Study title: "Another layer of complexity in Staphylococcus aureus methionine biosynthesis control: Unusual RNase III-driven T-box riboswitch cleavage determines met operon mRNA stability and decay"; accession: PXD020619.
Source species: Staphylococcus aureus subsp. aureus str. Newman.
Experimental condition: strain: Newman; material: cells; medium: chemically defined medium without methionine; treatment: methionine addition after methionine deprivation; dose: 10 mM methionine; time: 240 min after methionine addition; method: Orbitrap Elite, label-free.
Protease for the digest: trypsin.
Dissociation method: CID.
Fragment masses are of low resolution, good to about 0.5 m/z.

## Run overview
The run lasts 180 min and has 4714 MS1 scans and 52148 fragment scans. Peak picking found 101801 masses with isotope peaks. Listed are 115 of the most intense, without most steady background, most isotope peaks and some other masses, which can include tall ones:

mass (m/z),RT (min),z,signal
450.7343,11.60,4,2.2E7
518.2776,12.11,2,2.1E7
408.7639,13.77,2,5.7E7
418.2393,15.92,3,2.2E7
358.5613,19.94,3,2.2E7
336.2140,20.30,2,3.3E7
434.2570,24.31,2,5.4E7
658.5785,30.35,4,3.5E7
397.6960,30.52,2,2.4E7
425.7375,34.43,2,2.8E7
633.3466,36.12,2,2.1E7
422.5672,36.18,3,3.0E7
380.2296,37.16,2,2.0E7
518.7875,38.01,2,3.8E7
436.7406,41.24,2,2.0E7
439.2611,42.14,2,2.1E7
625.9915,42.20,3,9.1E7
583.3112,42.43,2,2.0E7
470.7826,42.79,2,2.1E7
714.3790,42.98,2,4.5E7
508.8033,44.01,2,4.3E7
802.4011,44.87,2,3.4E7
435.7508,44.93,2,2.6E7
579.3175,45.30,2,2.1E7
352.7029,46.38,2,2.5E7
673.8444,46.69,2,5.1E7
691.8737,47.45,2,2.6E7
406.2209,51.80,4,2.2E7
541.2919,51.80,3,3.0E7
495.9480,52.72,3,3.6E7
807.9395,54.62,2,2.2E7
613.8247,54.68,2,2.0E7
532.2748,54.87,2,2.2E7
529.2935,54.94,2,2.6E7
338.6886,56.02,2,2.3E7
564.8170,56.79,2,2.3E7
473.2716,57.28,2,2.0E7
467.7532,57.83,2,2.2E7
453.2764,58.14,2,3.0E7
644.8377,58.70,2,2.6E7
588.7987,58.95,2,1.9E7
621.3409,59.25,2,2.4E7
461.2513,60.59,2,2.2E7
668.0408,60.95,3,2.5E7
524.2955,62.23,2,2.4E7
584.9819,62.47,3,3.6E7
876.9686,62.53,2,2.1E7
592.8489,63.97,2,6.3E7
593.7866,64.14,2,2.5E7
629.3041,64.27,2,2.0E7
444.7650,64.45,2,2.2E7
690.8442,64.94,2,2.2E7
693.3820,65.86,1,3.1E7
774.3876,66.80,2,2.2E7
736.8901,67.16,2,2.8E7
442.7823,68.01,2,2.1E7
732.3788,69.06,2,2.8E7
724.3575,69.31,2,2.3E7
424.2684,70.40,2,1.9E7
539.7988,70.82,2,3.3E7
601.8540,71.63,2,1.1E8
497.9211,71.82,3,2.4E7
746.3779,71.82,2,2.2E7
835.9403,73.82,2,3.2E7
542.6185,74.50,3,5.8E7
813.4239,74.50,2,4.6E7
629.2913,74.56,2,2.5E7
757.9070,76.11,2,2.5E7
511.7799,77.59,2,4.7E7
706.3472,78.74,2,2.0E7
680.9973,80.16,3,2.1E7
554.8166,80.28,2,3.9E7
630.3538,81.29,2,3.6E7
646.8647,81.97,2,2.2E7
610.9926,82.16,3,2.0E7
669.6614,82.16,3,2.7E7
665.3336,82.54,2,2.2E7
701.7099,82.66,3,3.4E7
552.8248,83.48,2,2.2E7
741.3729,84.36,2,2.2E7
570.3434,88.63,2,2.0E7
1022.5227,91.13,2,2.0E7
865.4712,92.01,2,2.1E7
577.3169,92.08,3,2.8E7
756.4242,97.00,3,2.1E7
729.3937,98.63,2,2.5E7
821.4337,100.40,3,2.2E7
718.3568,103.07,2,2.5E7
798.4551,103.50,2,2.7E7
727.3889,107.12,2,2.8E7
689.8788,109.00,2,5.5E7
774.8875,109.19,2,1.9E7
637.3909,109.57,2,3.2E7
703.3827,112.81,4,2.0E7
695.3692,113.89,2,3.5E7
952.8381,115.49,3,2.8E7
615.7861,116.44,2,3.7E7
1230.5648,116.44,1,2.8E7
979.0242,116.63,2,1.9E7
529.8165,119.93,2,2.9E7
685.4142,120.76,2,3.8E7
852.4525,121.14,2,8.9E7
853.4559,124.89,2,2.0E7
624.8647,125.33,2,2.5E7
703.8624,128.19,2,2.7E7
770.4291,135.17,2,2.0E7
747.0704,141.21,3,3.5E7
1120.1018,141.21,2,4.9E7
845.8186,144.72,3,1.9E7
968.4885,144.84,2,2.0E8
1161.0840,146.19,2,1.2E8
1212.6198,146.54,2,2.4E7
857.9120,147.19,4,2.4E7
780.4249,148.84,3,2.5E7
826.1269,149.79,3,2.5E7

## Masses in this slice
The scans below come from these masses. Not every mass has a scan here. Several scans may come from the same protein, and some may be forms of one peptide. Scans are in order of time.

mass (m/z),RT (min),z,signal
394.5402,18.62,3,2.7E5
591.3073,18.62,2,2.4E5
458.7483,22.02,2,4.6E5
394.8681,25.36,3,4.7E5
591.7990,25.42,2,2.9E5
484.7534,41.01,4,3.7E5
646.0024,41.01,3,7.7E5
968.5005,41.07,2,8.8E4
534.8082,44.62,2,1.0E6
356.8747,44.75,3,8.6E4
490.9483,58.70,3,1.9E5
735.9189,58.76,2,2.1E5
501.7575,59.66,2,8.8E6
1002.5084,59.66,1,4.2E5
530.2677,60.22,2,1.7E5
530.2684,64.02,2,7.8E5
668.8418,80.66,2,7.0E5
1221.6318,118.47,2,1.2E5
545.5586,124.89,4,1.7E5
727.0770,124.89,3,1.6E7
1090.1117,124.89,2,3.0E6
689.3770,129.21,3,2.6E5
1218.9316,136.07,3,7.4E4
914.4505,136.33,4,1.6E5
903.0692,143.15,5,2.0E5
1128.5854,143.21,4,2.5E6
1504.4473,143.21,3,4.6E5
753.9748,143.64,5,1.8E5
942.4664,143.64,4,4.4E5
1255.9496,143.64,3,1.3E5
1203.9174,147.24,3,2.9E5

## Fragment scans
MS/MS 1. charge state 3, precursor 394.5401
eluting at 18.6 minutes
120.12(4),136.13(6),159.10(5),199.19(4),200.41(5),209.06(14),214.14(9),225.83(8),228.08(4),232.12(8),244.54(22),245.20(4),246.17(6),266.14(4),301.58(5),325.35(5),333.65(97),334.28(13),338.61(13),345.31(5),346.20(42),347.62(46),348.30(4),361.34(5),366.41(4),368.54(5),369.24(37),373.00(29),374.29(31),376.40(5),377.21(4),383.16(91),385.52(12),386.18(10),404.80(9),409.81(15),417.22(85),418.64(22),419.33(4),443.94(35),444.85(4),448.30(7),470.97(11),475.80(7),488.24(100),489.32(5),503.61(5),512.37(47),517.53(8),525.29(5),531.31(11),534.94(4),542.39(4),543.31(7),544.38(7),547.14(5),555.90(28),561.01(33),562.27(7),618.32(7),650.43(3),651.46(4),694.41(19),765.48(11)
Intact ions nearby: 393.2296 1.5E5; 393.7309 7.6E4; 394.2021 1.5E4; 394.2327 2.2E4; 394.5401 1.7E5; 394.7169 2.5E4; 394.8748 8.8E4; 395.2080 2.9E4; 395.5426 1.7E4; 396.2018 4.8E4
First choice: ASKFPYAANGR [confident]
Ion assignments: imm(F) (120.12) | imm(Y) (136.13) | b2 (159.10) | y2-H2O (214.14) | y2 (232.12) | y5^2 (244.54) | b5^2 (266.14) | b6-H2O^2 (338.61) | y3 (346.20) | b6^2 (347.62) | b7^2 (383.16) | b8-H2O^2 (409.81) | y4 (417.22) | b8^2 (418.64) | y8^2 (448.30) | b9^2 (475.80) | y5 (488.24) | y5 M+1 (489.32) | y9^2 (512.37) | b5 (531.31) | y10^2 (555.90) | y6 (651.46) | b6 (694.41) | b7 (765.48)

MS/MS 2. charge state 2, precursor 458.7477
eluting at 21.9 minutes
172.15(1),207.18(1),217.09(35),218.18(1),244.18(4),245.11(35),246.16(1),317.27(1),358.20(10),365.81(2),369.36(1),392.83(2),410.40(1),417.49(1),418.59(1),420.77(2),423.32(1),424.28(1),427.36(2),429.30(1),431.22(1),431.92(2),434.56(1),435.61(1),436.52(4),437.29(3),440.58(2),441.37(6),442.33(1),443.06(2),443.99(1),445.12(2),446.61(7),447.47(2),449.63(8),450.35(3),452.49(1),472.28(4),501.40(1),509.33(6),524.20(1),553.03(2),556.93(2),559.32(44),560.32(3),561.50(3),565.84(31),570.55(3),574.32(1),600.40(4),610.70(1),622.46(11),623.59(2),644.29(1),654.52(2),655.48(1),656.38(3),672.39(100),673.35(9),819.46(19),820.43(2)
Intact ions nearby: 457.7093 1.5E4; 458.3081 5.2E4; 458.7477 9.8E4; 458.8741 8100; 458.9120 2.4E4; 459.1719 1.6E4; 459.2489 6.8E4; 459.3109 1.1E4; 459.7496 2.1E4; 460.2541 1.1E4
First choice: PFISNNPK [confident]
Ion assignments: a2 (217.09) | y2 (244.18) | b2 (245.11) | y3 or b3 (358.20) | y4 (472.28) | y5 (559.32) | y5 M+1 (560.32) | b6-NH3 (656.38) | y6 (672.39) | b6 (673.35) | y7 (819.46) | y7 M+1 (820.43)

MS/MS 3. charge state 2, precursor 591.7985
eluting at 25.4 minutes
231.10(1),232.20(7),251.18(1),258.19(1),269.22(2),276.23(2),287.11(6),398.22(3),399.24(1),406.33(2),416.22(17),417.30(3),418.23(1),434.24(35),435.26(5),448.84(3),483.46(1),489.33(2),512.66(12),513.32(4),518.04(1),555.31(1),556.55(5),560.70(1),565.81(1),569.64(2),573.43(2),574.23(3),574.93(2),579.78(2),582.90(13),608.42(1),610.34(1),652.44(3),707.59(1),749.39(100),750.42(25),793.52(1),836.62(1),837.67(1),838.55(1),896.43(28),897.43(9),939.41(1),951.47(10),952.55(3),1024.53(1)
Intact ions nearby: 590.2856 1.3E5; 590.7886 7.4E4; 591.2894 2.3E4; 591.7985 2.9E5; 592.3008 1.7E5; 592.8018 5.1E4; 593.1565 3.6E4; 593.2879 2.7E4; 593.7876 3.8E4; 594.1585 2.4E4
First choice: ASKFPYAAN(deam)GR [confident]
Ion assignments: y2 (232.20) | b3 (287.11) | b4-H2O (416.22) | b4 (434.24) | b4 M+1 (435.26) | y8^2 (448.84) | y5 (489.33) | y9^2 (512.66) | b5-H2O (513.32) | y10^2 (556.55) | p-H2O^2 (582.90) | y6 (652.44) | y7 (749.39) | y7 M+1 (750.42) | y8 (896.43) | y8 M+1 (897.43) | b9 (951.47) | b9 M+1 (952.55)

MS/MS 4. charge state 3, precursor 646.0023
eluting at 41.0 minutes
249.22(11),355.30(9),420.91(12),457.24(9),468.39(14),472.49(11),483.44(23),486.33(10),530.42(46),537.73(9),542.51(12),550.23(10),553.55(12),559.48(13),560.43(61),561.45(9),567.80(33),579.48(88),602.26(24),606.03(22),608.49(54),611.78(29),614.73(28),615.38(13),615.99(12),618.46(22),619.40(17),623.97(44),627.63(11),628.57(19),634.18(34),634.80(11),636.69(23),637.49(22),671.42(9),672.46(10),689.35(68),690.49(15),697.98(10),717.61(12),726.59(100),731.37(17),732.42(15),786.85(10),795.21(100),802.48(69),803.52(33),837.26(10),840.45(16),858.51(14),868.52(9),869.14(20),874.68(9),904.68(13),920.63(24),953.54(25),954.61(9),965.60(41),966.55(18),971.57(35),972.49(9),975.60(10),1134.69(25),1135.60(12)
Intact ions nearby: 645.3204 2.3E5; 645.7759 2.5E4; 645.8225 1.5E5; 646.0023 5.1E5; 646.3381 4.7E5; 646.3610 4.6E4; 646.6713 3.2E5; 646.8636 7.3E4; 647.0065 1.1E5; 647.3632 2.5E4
First choice: LSFHGQSTIYLEGNNKK [confident]
Ion assignments: b8-H2O^2 (420.91) | y8^2 (483.44) | b9^2 or y4-NH3 (486.33) | y14^3 (530.42) | y5 (560.43) | y5 M+1 (561.45) | b10^2 (567.80) | y15^3 (579.48) | y16^3 (608.49) | b11-H2O^2 (615.38) | y11^2 (634.18) | y6-H2O (671.42) | y6 (689.35) | y6 M+1 (690.49) | y12^2 (697.98) | b13^2 or y13-H2O^2 (717.61) | y13^2 (726.59) | y14^2 (795.21) | y7 (802.48) | y7 M+1 (803.52) | b8-H2O (840.45) | b8 (858.51) | y15^2 (868.52) | b9-H2O (953.54) | b9-H2O M+1 (954.61) | y8 (965.60) | y8 M+1 (966.55) | b9 (971.57) | b9 M+1 (972.49) | b10 (1134.69) | b10 M+1 (1135.60)

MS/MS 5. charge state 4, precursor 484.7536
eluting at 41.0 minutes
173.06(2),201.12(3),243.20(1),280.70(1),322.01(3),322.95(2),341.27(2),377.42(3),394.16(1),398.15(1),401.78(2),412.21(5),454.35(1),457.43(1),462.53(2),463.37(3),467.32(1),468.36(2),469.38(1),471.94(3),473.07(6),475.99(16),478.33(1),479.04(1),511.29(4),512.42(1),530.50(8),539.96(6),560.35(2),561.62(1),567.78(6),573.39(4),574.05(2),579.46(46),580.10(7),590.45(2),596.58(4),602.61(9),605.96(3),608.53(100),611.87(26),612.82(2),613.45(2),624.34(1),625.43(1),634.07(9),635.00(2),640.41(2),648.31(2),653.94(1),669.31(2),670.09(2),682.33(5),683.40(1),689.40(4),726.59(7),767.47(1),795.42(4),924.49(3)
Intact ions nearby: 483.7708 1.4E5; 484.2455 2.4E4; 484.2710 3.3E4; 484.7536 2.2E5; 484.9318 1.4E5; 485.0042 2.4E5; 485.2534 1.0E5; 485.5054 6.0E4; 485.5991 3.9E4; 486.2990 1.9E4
The same neutral mass as scan 4, in a different charge state and at about the same time. The peaks in common include scan 4's b10^2, y5, y11^2, y13^2, y14^3, y15^3 and y16^3.
First choice: LSFHGQSTIYLEGNNKK [confident]
Ion assignments: b2 (201.12) | y14^3 (530.50) | y9^2 (539.96) | y5 (560.35) | b10^2 (567.78) | y15^3 (579.46) | y10^2 (590.45) | y16-H2O^3 (602.61) | y16^3 (608.53) | y11^2 (634.07) | y13^2 (726.59)

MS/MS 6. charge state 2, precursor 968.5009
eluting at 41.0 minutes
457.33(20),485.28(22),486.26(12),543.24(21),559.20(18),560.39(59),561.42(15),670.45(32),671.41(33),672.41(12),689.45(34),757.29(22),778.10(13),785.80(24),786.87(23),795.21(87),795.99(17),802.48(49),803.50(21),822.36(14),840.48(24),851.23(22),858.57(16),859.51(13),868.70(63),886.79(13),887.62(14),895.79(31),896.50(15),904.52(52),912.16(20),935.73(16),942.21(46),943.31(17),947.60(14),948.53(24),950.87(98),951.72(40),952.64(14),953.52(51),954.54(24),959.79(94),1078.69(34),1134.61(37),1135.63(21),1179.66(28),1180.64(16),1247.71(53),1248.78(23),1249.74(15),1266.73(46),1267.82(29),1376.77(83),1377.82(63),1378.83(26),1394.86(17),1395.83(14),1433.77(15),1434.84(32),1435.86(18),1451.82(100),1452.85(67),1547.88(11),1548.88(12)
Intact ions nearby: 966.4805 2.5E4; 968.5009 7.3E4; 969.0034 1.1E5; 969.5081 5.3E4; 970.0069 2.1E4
Same neutral mass as scan 4, at another charge and at about the same time. Recurring here: that scan's b8, b10, y5, y6, y7, y14^2 and y15^2.
First choice: LSFHGQSTIYLEGNNKK [confident]
Ion assignments: a4 (457.33) | b4 (485.28) | y5 (560.39) | y5 M+1 (561.42) | b6 (670.45) | y6-H2O (671.41) | y6 (689.45) | b7 (757.29) | y14^2 (795.21) | y7 (802.48) | y7 M+1 (803.50) | b8-H2O (840.48) | b8 (858.57) | y15^2 (868.70) | y16^2 (912.16) | y8-H2O (947.60) | y8-NH3 (948.53) | b9-H2O (953.52) | p-H2O^2 (959.79) | y9 (1078.69) | b10 (1134.61) | b10 M+1 (1135.63) | y10 (1179.66) | y10 M+1 (1180.64) | b11 (1247.71) | b11 M+1 (1248.78) | y11 (1266.73) | y11 M+1 (1267.82) | b12 (1376.77) | b12 M+1 (1377.82) | y12 (1394.86) | y12 M+1 (1395.83) | b13 (1433.77) | y13 (1451.82) | y13 M+1 (1452.85) | b14 (1547.88) | b14 M+1 (1548.88)

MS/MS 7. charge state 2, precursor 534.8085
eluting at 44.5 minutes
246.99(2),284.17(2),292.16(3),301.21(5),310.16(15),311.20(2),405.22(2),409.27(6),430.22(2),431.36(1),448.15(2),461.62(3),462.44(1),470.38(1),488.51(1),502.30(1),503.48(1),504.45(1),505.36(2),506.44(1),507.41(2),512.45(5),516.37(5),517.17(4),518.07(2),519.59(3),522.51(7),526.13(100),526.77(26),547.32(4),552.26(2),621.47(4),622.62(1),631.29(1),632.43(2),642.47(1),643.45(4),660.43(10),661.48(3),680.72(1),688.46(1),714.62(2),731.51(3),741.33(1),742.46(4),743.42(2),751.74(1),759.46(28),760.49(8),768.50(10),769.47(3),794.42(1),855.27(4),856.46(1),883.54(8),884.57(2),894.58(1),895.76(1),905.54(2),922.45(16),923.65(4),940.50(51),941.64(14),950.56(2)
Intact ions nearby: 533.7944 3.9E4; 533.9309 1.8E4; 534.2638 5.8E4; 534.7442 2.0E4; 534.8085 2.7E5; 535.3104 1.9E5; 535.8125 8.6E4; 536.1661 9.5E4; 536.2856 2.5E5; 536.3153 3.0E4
First choice: KGDFVIVYK [confident]
Ion assignments: b3-NH3 (284.17) | y2-H2O (292.16) | b3 (301.21) | y2 (310.16) | y3 (409.27) | b4 (448.15) | y4-NH3 (505.36) | p-H2O^2 (526.13) | p-NH3^2 (526.77) | b5 (547.32) | y5 (621.47) | y5 M+1 (622.62) | b6-NH3 (643.45) | b6 (660.43) | b6 M+1 (661.48) | a7 (731.51) | b7-NH3 (742.46) | b7-NH3 M+1 (743.42) | b7 (759.46) | b7 M+1 (760.49) | y6 (768.50) | y6 M+1 (769.47) | y7 (883.54) | y7 M+1 (884.57) | b8-NH3 (905.54) | b8 (922.45) | b8 M+1 (923.65) | y8 (940.50) | y8 M+1 (941.64)

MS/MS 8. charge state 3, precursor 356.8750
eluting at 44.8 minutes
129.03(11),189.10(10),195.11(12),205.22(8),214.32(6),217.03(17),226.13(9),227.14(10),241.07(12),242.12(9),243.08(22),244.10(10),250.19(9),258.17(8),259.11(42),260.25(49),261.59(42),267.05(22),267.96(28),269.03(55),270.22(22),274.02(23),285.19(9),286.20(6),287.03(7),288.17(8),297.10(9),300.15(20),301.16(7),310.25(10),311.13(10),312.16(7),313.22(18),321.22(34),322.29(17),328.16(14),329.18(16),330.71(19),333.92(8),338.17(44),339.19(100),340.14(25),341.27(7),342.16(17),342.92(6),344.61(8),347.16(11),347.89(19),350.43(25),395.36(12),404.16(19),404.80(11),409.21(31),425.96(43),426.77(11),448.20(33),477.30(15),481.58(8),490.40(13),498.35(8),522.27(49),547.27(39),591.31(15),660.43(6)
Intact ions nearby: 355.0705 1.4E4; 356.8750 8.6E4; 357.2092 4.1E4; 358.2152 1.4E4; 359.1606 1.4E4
The same neutral mass as scan 7, at another charge and at about the same time. The peaks in common include scan 7's b4, b5, b6, y2 and y3.
First choice: KGDFVIVYK [probable]
Ion assignments: y4^2 (261.59) | y2 (310.25) | b6^2 (330.71) | y3 (409.21) | b4 (448.20) | y4 (522.27) | b5 (547.27) | b6 (660.43)

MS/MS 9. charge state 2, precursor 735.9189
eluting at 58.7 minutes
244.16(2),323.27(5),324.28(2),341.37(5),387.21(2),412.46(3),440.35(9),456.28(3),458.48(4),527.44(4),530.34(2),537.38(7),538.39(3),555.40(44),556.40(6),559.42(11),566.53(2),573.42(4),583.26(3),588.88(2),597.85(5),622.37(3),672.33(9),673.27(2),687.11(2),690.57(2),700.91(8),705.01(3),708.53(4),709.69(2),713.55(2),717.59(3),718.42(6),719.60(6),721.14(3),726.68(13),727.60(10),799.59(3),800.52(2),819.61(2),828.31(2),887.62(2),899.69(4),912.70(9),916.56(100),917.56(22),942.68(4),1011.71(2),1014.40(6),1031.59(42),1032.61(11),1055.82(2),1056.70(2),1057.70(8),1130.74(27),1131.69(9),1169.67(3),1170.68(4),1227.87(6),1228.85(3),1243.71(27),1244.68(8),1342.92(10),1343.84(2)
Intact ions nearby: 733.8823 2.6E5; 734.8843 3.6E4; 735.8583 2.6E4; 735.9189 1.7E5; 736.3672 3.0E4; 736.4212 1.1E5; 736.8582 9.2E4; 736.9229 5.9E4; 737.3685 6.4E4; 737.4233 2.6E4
Relative to scan 2, this peptide measures about 554.34 Da heavier. Shared peaks include scan 2's y2, y5, y6 and y7. Shifted by that mass: scan 2's b2 to 799.59 (b7 here), b6 to 1227.87 (b11 here).
First choice: KVIVDPFISNNPK [confident]
Ion assignments: y2 (244.16) | b3-H2O (323.27) | b3 (341.37) | a4 (412.46) | b4 (440.35) | a5 (527.44) | b5-H2O (537.38) | b5 (555.40) | b5 M+1 (556.40) | y5 (559.42) | y11^2 (622.37) | y6 (672.33) | y6 M+1 (673.27) | p-H2O^2 (726.68) | b7 (799.59) | y7 (819.61) | b8 (912.70) | y8 (916.56) | y8 M+1 (917.56) | y9 (1031.59) | y9 M+1 (1032.61) | y10 (1130.74) | y10 M+1 (1131.69) | b11 (1227.87) | b11 M+1 (1228.85) | y11 (1243.71) | y11 M+1 (1244.68) | y12 (1342.92) | y12 M+1 (1343.84)

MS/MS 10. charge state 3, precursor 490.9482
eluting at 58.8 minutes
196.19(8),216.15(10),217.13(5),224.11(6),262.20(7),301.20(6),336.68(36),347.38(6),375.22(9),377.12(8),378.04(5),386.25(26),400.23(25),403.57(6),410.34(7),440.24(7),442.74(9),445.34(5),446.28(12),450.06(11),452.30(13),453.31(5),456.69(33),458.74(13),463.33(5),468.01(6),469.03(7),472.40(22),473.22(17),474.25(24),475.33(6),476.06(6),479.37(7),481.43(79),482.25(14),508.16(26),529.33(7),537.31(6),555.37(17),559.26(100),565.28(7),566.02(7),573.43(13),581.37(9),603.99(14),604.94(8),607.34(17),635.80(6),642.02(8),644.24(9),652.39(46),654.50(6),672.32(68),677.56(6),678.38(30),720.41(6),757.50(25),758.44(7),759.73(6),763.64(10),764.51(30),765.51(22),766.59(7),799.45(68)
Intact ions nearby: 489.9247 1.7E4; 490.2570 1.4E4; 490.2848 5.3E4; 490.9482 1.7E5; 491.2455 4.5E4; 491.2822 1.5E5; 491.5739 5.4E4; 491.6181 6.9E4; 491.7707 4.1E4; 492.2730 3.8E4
Same neutral mass as scan 9, at another charge and at about the same time. Shared peaks include scan 9's b4, b5, b7, y5 and y6.
First choice: KVIVDPFISNNPK [confident]
Ion assignments: y6^2 (336.68) | b7^2 (400.23) | y7^2 (410.34) | b4 (440.24) | b8^2 (456.69) | y8^2 (458.74) | b5-H2O (537.31) | b5 (555.37) | y5 (559.26) | y10^2 (566.02) | b6 (652.39) | y6 (672.32) | b7 (799.45)

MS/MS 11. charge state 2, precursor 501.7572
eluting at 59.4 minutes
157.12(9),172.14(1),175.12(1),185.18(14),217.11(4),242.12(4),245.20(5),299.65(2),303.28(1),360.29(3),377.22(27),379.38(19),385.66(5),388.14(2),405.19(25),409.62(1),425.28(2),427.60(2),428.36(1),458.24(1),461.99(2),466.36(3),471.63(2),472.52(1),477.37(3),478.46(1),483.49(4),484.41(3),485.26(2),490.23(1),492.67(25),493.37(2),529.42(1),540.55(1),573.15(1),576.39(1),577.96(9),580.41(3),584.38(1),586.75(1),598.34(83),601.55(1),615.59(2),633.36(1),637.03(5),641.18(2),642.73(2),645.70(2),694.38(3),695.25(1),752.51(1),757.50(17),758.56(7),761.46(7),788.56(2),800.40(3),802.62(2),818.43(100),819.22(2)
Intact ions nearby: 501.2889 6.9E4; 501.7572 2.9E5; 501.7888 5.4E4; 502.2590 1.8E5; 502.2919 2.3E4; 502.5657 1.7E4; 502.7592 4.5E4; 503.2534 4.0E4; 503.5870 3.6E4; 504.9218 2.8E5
First choice: AIGYPIHTM [confident]
Ion assignments: a2 (157.12) | b2 (185.18) | y3 (388.14) | b4 (405.19) | y8^2 (466.36) | p-H2O^2 (492.67) | y5-H2O (580.41) | y5 (598.34) | y6 (761.46) | y7-H2O (800.40) | y7 (818.43)

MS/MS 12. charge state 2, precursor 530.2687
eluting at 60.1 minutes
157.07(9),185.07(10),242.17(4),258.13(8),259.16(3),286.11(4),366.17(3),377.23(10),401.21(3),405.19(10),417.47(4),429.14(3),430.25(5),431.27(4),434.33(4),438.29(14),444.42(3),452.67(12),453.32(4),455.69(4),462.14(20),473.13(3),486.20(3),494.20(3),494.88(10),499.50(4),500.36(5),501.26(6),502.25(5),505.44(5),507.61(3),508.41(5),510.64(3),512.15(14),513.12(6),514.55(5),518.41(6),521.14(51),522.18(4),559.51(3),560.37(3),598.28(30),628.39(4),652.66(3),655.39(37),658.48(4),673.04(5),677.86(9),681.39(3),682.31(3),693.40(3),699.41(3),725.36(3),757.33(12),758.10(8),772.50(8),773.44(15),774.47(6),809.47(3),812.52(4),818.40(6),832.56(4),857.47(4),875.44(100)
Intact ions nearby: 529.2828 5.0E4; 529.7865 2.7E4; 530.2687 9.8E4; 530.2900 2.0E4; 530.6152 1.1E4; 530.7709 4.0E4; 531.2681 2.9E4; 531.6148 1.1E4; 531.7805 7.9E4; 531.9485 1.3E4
First choice: unassigned

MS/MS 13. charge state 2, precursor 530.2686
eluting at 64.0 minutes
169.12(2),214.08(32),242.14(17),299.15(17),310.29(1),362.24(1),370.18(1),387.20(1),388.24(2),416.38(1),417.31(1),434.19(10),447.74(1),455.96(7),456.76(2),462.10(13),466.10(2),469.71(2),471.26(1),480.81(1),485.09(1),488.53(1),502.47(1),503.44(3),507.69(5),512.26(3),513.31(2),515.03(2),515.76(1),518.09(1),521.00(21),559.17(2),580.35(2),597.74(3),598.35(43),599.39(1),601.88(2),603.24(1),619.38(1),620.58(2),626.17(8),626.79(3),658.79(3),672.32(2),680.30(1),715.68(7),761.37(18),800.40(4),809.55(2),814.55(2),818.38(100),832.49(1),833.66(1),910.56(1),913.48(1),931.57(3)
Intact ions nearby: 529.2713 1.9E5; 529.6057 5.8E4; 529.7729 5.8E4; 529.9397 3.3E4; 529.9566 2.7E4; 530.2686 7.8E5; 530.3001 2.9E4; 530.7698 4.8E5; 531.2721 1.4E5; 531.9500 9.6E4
Compared with scan 11, the neutral mass is about 57.02 Da heavier. The peaks in common include that scan's y3, y5, y6 and y7. Shifted by that mass: scan 11's b2 to 242.14, b4 to 462.10.
First choice: (cam)-AIGYPIHTM [probable]
Ion assignments: a2 (214.08) | b2 (242.14) | b3 (299.15) | y3 (388.24) | a4 (434.19) | b4 (462.10) | p-H2O^2 (521.00) | y5-H2O (580.35) | y5 (598.35) | y5 M+1 (599.39) | b6 (672.32) | y6 (761.37) | y7-H2O (800.40) | y7 (818.38) | y8 (931.57)

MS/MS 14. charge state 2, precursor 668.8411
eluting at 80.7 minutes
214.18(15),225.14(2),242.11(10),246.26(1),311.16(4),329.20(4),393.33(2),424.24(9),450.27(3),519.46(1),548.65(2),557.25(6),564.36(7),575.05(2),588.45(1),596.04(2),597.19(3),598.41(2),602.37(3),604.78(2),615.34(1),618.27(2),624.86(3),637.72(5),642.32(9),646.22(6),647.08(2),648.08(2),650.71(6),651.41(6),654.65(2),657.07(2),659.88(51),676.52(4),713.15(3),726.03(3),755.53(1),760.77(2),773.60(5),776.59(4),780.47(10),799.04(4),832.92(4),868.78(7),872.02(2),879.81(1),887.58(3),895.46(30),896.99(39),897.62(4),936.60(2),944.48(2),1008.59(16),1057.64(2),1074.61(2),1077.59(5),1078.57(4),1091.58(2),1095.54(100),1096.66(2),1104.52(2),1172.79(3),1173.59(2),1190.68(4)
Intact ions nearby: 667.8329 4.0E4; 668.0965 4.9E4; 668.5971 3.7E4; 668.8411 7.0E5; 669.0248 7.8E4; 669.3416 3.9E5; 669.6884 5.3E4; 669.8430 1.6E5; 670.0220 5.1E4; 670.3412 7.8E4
First choice: (cam)-ALSLDDTNGFVK [likely]
Ion assignments: a2 (214.18) | b2 (242.11) | y2 (246.26) | b3-H2O (311.16) | b3 (329.20) | y3 (393.33) | b4-H2O (424.24) | y4 (450.27) | b5 (557.25) | y5 (564.36) | y11^2 (604.78) | p-H2O^2 (659.88) | y7 (780.47) | b8 (887.58) | y8 (895.46) | b9 (944.48) | y9 (1008.59) | y10-H2O (1077.59) | b10 (1091.58) | y10 (1095.54) | y10 M+1 (1096.66)

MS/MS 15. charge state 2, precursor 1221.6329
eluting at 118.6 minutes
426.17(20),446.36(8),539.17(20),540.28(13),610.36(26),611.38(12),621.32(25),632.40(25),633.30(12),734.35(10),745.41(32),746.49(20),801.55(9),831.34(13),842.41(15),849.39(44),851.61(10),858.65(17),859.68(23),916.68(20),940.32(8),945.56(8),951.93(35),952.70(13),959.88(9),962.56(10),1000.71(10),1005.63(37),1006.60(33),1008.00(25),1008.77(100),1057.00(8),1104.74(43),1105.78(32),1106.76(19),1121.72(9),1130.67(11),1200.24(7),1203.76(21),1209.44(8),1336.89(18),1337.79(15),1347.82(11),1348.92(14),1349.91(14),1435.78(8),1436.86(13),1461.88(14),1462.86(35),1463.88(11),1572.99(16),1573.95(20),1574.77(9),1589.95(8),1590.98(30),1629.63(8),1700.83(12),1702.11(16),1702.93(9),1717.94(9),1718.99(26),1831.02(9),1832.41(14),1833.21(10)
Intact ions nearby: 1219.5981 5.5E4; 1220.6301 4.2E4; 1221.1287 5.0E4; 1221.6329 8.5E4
First choice: no reliable match

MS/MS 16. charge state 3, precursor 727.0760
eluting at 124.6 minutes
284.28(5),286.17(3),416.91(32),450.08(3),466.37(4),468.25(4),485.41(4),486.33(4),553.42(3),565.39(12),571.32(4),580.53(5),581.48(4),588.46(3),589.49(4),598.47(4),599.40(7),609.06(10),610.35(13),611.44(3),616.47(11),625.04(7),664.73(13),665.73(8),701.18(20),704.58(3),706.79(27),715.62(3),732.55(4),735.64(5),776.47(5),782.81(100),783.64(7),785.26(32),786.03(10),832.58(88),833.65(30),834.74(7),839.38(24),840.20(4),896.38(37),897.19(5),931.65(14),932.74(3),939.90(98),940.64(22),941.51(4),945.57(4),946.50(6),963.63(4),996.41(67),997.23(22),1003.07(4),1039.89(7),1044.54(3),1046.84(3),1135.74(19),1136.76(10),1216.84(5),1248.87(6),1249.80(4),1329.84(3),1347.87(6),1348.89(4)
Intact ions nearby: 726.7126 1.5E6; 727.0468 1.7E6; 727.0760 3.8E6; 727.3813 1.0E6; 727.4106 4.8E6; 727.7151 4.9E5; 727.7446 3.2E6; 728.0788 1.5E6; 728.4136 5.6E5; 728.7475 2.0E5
First choice: TSISNIYAIGDIVPGLPLAHK [confident]
Ion assignments: y8^2 (416.91) | y9^2 (466.37) | b5-NH3 (486.33) | y5 (565.39) | y11^2 (580.53) | b6-H2O (598.47) | b6-NH3 (599.40) | y12^2 (609.06) | b6 (616.47) | b12^2 (625.04) | y19^3 (664.73) | y14^2 (701.18) | y7 (735.64) | y15^2 (782.81) | y8 (832.58) | y8 M+1 (833.65) | y16^2 (839.38) | y17^2 (896.38) | y9 (931.65) | y9 M+1 (932.74) | y18^2 (939.90) | b9-H2O (945.57) | b9 (963.63) | y19^2 (996.41) | y20^2 (1039.89) | b11 (1135.74) | b11 M+1 (1136.76) | y12 (1216.84) | y13 (1329.84) | b13 (1347.87) | b13 M+1 (1348.89)

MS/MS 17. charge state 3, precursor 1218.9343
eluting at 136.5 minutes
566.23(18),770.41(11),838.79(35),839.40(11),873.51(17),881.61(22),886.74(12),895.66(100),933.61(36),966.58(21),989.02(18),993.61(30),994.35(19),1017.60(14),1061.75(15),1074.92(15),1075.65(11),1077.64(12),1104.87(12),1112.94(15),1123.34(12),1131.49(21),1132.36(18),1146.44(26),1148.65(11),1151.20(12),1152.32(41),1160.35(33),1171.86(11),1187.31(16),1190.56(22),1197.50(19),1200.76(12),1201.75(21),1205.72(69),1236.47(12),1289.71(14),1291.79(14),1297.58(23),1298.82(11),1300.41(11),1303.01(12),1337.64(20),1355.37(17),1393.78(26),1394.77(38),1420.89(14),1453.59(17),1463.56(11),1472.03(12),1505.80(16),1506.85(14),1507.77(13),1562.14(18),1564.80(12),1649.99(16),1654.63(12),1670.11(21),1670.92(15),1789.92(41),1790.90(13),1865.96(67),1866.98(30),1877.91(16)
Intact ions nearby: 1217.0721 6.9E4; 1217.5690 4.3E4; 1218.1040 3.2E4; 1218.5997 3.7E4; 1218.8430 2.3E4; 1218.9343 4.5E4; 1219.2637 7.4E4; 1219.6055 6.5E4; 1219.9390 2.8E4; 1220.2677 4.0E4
First choice: FVQAFHSSSFTHENGIPVYLGMPMGIVFEVEGK [probable]
Ion assignments: b15^2 (838.79) | b16^2 (895.66) | y17^2 (933.61) | b18^2 (993.61) | b21^2 (1160.35) | y11 (1205.72) | y13 (1393.78) | y27^2 (1463.56) | b13 (1505.80) | y14 (1506.85) | y14 M+1 (1507.77) | b16 (1789.92) | b16 M+1 (1790.90) | y17 (1865.96) | y17 M+1 (1866.98)

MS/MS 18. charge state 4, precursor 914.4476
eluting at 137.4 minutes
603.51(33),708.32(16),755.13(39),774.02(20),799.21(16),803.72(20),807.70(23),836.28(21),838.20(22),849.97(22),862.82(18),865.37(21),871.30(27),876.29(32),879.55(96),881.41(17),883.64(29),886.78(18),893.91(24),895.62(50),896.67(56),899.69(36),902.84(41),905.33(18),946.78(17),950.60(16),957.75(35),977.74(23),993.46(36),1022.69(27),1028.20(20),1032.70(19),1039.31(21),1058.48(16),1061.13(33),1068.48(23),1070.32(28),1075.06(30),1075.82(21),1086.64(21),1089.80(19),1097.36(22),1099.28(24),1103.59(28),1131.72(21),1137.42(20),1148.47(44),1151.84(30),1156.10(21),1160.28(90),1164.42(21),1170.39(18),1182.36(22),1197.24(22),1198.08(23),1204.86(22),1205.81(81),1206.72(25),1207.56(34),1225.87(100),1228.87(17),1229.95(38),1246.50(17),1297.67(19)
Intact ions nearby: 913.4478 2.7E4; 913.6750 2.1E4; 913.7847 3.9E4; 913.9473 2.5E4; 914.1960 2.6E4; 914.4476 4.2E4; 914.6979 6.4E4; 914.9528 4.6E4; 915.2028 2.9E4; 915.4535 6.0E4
Same neutral mass as scan 17, in a different charge state. Shared peaks include that scan's b16^2, b18^2, b21^2 and y11.
First choice: FVQAFHSSSFTHENGIPVYLGMPMGIVFEVEGK [probable]
Ion assignments: y11^2 (603.51) | y6 (708.32) | b16^2 (895.62) | b18^2 (993.46) | b19^2 (1075.06) | b21^2 (1160.28) | y11 (1205.81) | y11 M+1 (1206.72) | b22^2 (1225.87)

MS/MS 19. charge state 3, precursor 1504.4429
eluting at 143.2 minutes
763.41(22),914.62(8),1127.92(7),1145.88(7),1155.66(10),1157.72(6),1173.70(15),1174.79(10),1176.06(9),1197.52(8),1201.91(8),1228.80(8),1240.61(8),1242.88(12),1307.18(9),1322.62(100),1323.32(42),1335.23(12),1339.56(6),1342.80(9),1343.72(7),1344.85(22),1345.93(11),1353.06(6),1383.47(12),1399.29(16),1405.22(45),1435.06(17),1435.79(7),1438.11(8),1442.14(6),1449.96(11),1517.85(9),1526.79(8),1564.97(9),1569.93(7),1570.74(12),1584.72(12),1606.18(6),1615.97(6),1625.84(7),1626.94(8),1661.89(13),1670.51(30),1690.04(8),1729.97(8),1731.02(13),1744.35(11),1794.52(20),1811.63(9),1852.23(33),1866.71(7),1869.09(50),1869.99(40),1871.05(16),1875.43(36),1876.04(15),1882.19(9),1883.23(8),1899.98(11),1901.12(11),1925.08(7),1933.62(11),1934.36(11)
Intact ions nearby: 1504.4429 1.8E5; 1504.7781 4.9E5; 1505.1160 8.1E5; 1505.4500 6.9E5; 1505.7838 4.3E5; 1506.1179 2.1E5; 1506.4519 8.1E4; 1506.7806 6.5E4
First choice: ISVPIHYDTFPLIEQDPQQFKDAVNVGDVQILKPGESVQF [probable]
Ion assignments: y7 (763.41) | y21^2 (1145.88) | b10-H2O (1155.66) | b10 (1173.70) | b10 M+1 (1174.79) | b20-H2O^2 (1176.06) | y11-NH3 or y33-H2O^3 (1228.80) | y24^2 (1322.62) | y12 (1344.85) | y12 M+1 (1345.93) | y38^3 (1438.11) | b27-H2O^2 (1517.85) | b27^2 (1526.79) | y28^2 (1564.97) | b28^2 (1584.72) | y15 (1615.97) | b14 (1625.84) | b14 M+1 (1626.94) | y16 (1729.97) | b16 (1869.09) | b16 M+1 (1869.99) | b33^2 (1875.43) | y18-H2O (1882.19) | y18-H2O M+1 (1883.23) | y18 (1899.98) | y18 M+1 (1901.12)

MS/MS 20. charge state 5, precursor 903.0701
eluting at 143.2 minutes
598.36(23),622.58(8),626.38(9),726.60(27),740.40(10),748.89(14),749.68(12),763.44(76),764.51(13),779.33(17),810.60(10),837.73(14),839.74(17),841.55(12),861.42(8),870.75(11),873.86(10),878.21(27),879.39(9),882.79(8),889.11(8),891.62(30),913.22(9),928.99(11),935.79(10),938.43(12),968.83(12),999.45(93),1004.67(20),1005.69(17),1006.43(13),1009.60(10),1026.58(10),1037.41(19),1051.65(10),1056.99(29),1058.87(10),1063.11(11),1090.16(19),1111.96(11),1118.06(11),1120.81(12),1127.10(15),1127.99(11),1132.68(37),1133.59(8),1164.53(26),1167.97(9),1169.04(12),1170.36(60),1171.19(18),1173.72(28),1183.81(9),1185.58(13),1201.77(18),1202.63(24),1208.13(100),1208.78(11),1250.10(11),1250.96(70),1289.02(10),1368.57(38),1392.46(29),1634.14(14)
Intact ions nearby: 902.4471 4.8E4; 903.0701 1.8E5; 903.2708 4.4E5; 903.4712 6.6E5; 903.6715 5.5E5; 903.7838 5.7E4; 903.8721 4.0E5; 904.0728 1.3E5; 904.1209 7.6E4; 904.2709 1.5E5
First choice: ISVPIHYDTFPLIEQDPQQFKDAVNVGDVQILKPGESVQF [probable]
Ion assignments: y7 (763.44) | y7 M+1 (764.51) | b7 (810.60) | y8 (891.62) | b26^3 (999.45) | y9 (1004.67) | b9 (1026.58) | b19^2 (1111.96) | b30^3 (1132.68) | b31^3 (1170.36) | b10 (1173.72) | b20^2 (1185.58) | b32^3 (1208.13) | b29^2 (1634.14)

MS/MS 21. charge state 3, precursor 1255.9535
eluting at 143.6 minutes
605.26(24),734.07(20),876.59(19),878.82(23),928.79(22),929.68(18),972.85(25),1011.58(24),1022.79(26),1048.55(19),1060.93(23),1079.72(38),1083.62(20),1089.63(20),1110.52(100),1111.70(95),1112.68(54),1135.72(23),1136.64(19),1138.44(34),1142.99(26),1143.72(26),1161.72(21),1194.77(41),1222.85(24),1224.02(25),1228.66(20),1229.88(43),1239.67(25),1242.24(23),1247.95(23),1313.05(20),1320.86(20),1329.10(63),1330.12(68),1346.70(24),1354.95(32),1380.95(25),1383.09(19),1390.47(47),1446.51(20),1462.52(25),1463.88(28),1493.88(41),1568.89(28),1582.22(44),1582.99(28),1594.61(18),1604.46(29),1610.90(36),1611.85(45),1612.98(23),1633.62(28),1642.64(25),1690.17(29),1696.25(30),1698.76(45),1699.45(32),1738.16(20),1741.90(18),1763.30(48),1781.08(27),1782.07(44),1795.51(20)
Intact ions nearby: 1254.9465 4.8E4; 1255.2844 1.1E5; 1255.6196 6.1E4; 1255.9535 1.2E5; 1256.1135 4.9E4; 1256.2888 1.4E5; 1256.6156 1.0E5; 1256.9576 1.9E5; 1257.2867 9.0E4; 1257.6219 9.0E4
First choice: RHPVDVC(cam)FVPIGDNFTMGIDDASYAINEFIKPK [probable]
Ion assignments: b5 (605.26) | b8 (1011.58) | b9 (1110.52) | y21^2 (1194.77) | y10 (1222.85) | y22^2 (1224.02) | b11 (1320.86) | y24^2 (1329.10) | y12 or b25-H2O^2 (1380.95) | b26^2 (1446.51) | y14 (1610.90) | y16 (1781.08)

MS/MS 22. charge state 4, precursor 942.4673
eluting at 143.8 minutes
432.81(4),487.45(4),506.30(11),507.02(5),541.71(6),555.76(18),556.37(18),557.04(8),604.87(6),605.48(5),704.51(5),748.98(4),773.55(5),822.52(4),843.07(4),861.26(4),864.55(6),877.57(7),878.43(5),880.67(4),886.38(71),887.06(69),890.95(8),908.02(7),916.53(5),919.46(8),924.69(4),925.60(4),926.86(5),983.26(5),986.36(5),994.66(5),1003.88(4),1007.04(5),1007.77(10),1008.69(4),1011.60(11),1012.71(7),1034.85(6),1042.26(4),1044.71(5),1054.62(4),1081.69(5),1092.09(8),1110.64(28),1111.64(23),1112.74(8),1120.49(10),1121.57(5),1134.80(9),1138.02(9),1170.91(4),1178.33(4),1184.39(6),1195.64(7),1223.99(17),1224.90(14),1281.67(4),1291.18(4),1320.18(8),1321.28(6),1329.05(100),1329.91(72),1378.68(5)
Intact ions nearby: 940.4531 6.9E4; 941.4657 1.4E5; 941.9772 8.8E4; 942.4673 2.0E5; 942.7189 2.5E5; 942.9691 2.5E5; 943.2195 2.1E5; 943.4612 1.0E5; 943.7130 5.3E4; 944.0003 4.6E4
First choice: RHPVDVC(cam)FVPIGDN(deam)FTMGIDDASYAINEFIKPK [possible]; or RHPVDVC(cam)FVPIGDNFTMGIDDASYAINEFIKPK picked at isotope +1 [unlikely]; or RHPVDVC(cam)FVPIGDNFTMGIDDASYAIN(deam)EFIKPK [unlikely]
Ion assignments (top candidate): b8^2 (506.30) | b9^2 (555.76) | b5 (605.48) | b6 (704.51) | b7 (864.55) | y24^3 (886.38) | y16^2 (890.95) | b16-H2O^2 or y25^3 (919.46) | y18^2 (1007.04) | b8 (1011.60) | b8 M+1 (1012.71) | b9 (1110.64) | b9 M+1 (1111.64) | y20^2 (1138.02) | y21^2 (1195.64) | y22^2 (1223.99) | y24^2 (1329.05) | y25^2 (1378.68)

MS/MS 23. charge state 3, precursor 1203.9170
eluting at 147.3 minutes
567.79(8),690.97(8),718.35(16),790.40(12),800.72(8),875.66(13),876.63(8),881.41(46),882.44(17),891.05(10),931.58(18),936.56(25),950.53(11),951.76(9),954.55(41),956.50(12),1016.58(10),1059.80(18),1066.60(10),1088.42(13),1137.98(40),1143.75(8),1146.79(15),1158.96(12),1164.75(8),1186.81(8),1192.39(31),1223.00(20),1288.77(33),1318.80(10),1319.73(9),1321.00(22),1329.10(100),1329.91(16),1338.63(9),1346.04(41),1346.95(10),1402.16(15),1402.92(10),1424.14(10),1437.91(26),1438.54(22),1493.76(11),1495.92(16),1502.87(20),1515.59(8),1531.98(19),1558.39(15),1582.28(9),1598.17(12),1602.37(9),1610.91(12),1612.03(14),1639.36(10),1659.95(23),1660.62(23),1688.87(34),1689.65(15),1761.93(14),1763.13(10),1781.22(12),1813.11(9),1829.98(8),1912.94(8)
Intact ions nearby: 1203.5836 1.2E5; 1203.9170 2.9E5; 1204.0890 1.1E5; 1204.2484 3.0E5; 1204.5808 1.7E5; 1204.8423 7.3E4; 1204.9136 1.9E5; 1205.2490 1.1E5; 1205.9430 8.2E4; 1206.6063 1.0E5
Compared with scan 21, the neutral mass is about 156.11 Da lighter. Recurring here: scan 21's y10, y14, y16 and y24^2. Moved by the same mass: that scan's b9 to 954.55 (b8 here), b11 to 1164.75 (b10 here).
First choice: HPVDVC(cam)FVPIGDNFTMGIDDASYAINEFIKPK [probable]
Ion assignments: y12^2 (690.97) | y7 (875.66) | y7 M+1 (876.63) | y16^2 (891.05) | b8-H2O (936.56) | b8 (954.55) | y17^2 (956.50) | y9 (1059.80) | y20^2 (1137.98) | b10-H2O (1146.79) | b10 (1164.75) | y10 (1223.00) | b12-H2O (1318.80) | b12-H2O M+1 (1319.73) | y24^2 (1329.10) | y13 (1495.92) | y27^2 (1531.98) | y14 (1610.91) | y16 (1781.22) | b16 (1829.98)

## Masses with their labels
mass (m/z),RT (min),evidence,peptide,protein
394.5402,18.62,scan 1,ASKFPYAANGR,pdhD
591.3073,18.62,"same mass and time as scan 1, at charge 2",ASKFPYAANGR,pdhD
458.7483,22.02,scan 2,PFISNNPK,NWMN_1601
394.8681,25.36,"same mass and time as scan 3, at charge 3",ASKFPYAAN(deam)GR,pdhD
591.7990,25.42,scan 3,ASKFPYAAN(deam)GR,pdhD
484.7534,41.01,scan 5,LSFHGQSTIYLEGNNKK,NWMN_1601
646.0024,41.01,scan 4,LSFHGQSTIYLEGNNKK,NWMN_1601
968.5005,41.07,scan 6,LSFHGQSTIYLEGNNKK,NWMN_1601
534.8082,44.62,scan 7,KGDFVIVYK,Uncharacterized protein (A0A0H3KA78)
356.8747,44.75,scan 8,KGDFVIVYK,Uncharacterized protein (A0A0H3KA78)
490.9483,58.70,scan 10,KVIVDPFISNNPK,NWMN_1601
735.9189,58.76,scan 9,KVIVDPFISNNPK,NWMN_1601
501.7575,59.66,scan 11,AIGYPIHTM,pdhD
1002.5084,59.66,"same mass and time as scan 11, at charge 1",AIGYPIHTM,pdhD
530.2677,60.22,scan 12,unknown,-
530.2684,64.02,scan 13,(cam)-AIGYPIHTM,pdhD
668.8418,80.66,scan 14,(cam)-ALSLDDTNGFVK (uncertain),"pdhD, if the peptide is right"
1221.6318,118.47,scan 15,unknown,-
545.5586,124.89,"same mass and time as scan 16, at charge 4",TSISNIYAIGDIVPGLPLAHK,pdhD
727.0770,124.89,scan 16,TSISNIYAIGDIVPGLPLAHK,pdhD
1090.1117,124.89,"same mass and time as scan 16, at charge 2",TSISNIYAIGDIVPGLPLAHK,pdhD
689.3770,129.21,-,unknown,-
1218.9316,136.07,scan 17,FVQAFHSSSFTHENGIPVYLGMPMGIVFEVEGK,NWMN_1601
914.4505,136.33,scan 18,FVQAFHSSSFTHENGIPVYLGMPMGIVFEVEGK,NWMN_1601
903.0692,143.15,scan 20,ISVPIHYDTFPLIEQDPQQFKDAVNVGDVQILKPGESVQF,NWMN_1601
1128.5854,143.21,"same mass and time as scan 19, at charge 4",ISVPIHYDTFPLIEQDPQQFKDAVNVGDVQILKPGESVQF,NWMN_1601
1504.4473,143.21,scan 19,ISVPIHYDTFPLIEQDPQQFKDAVNVGDVQILKPGESVQF,NWMN_1601
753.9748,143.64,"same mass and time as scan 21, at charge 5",RHPVDVC(cam)FVPIGDNFTMGIDDASYAINEFIKPK,NWMN_1601
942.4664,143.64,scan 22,RHPVDVC(cam)FVPIGDN(deam)FTMGIDDASYAINEFIKPK (only a guess),"NWMN_1601, if the peptide is right"
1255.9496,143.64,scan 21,RHPVDVC(cam)FVPIGDNFTMGIDDASYAINEFIKPK,NWMN_1601
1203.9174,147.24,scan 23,HPVDVC(cam)FVPIGDNFTMGIDDASYAINEFIKPK,NWMN_1601

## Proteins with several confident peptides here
- Scans 1, 3, 11, 13 and 16: 3 peptides of Dihydrolipoyl dehydrogenase (pdhD, P0A0E8). These scans cover residues 304-324, 377-387 and 460-468 of its 468 residues. Scan 14 may belong here too.
- Scans 2, 4, 5, 6, 9, 10, 17, 18, 19, 20, 21 and 23: 7 peptides of UPF0173 metal-dependent hydrolase NWMN_1601 (NWMN_1601, A6QHP1). These scans cover residues 3-31, 105-137 and 157-229 of its 229 residues. Scan 22 may belong here too.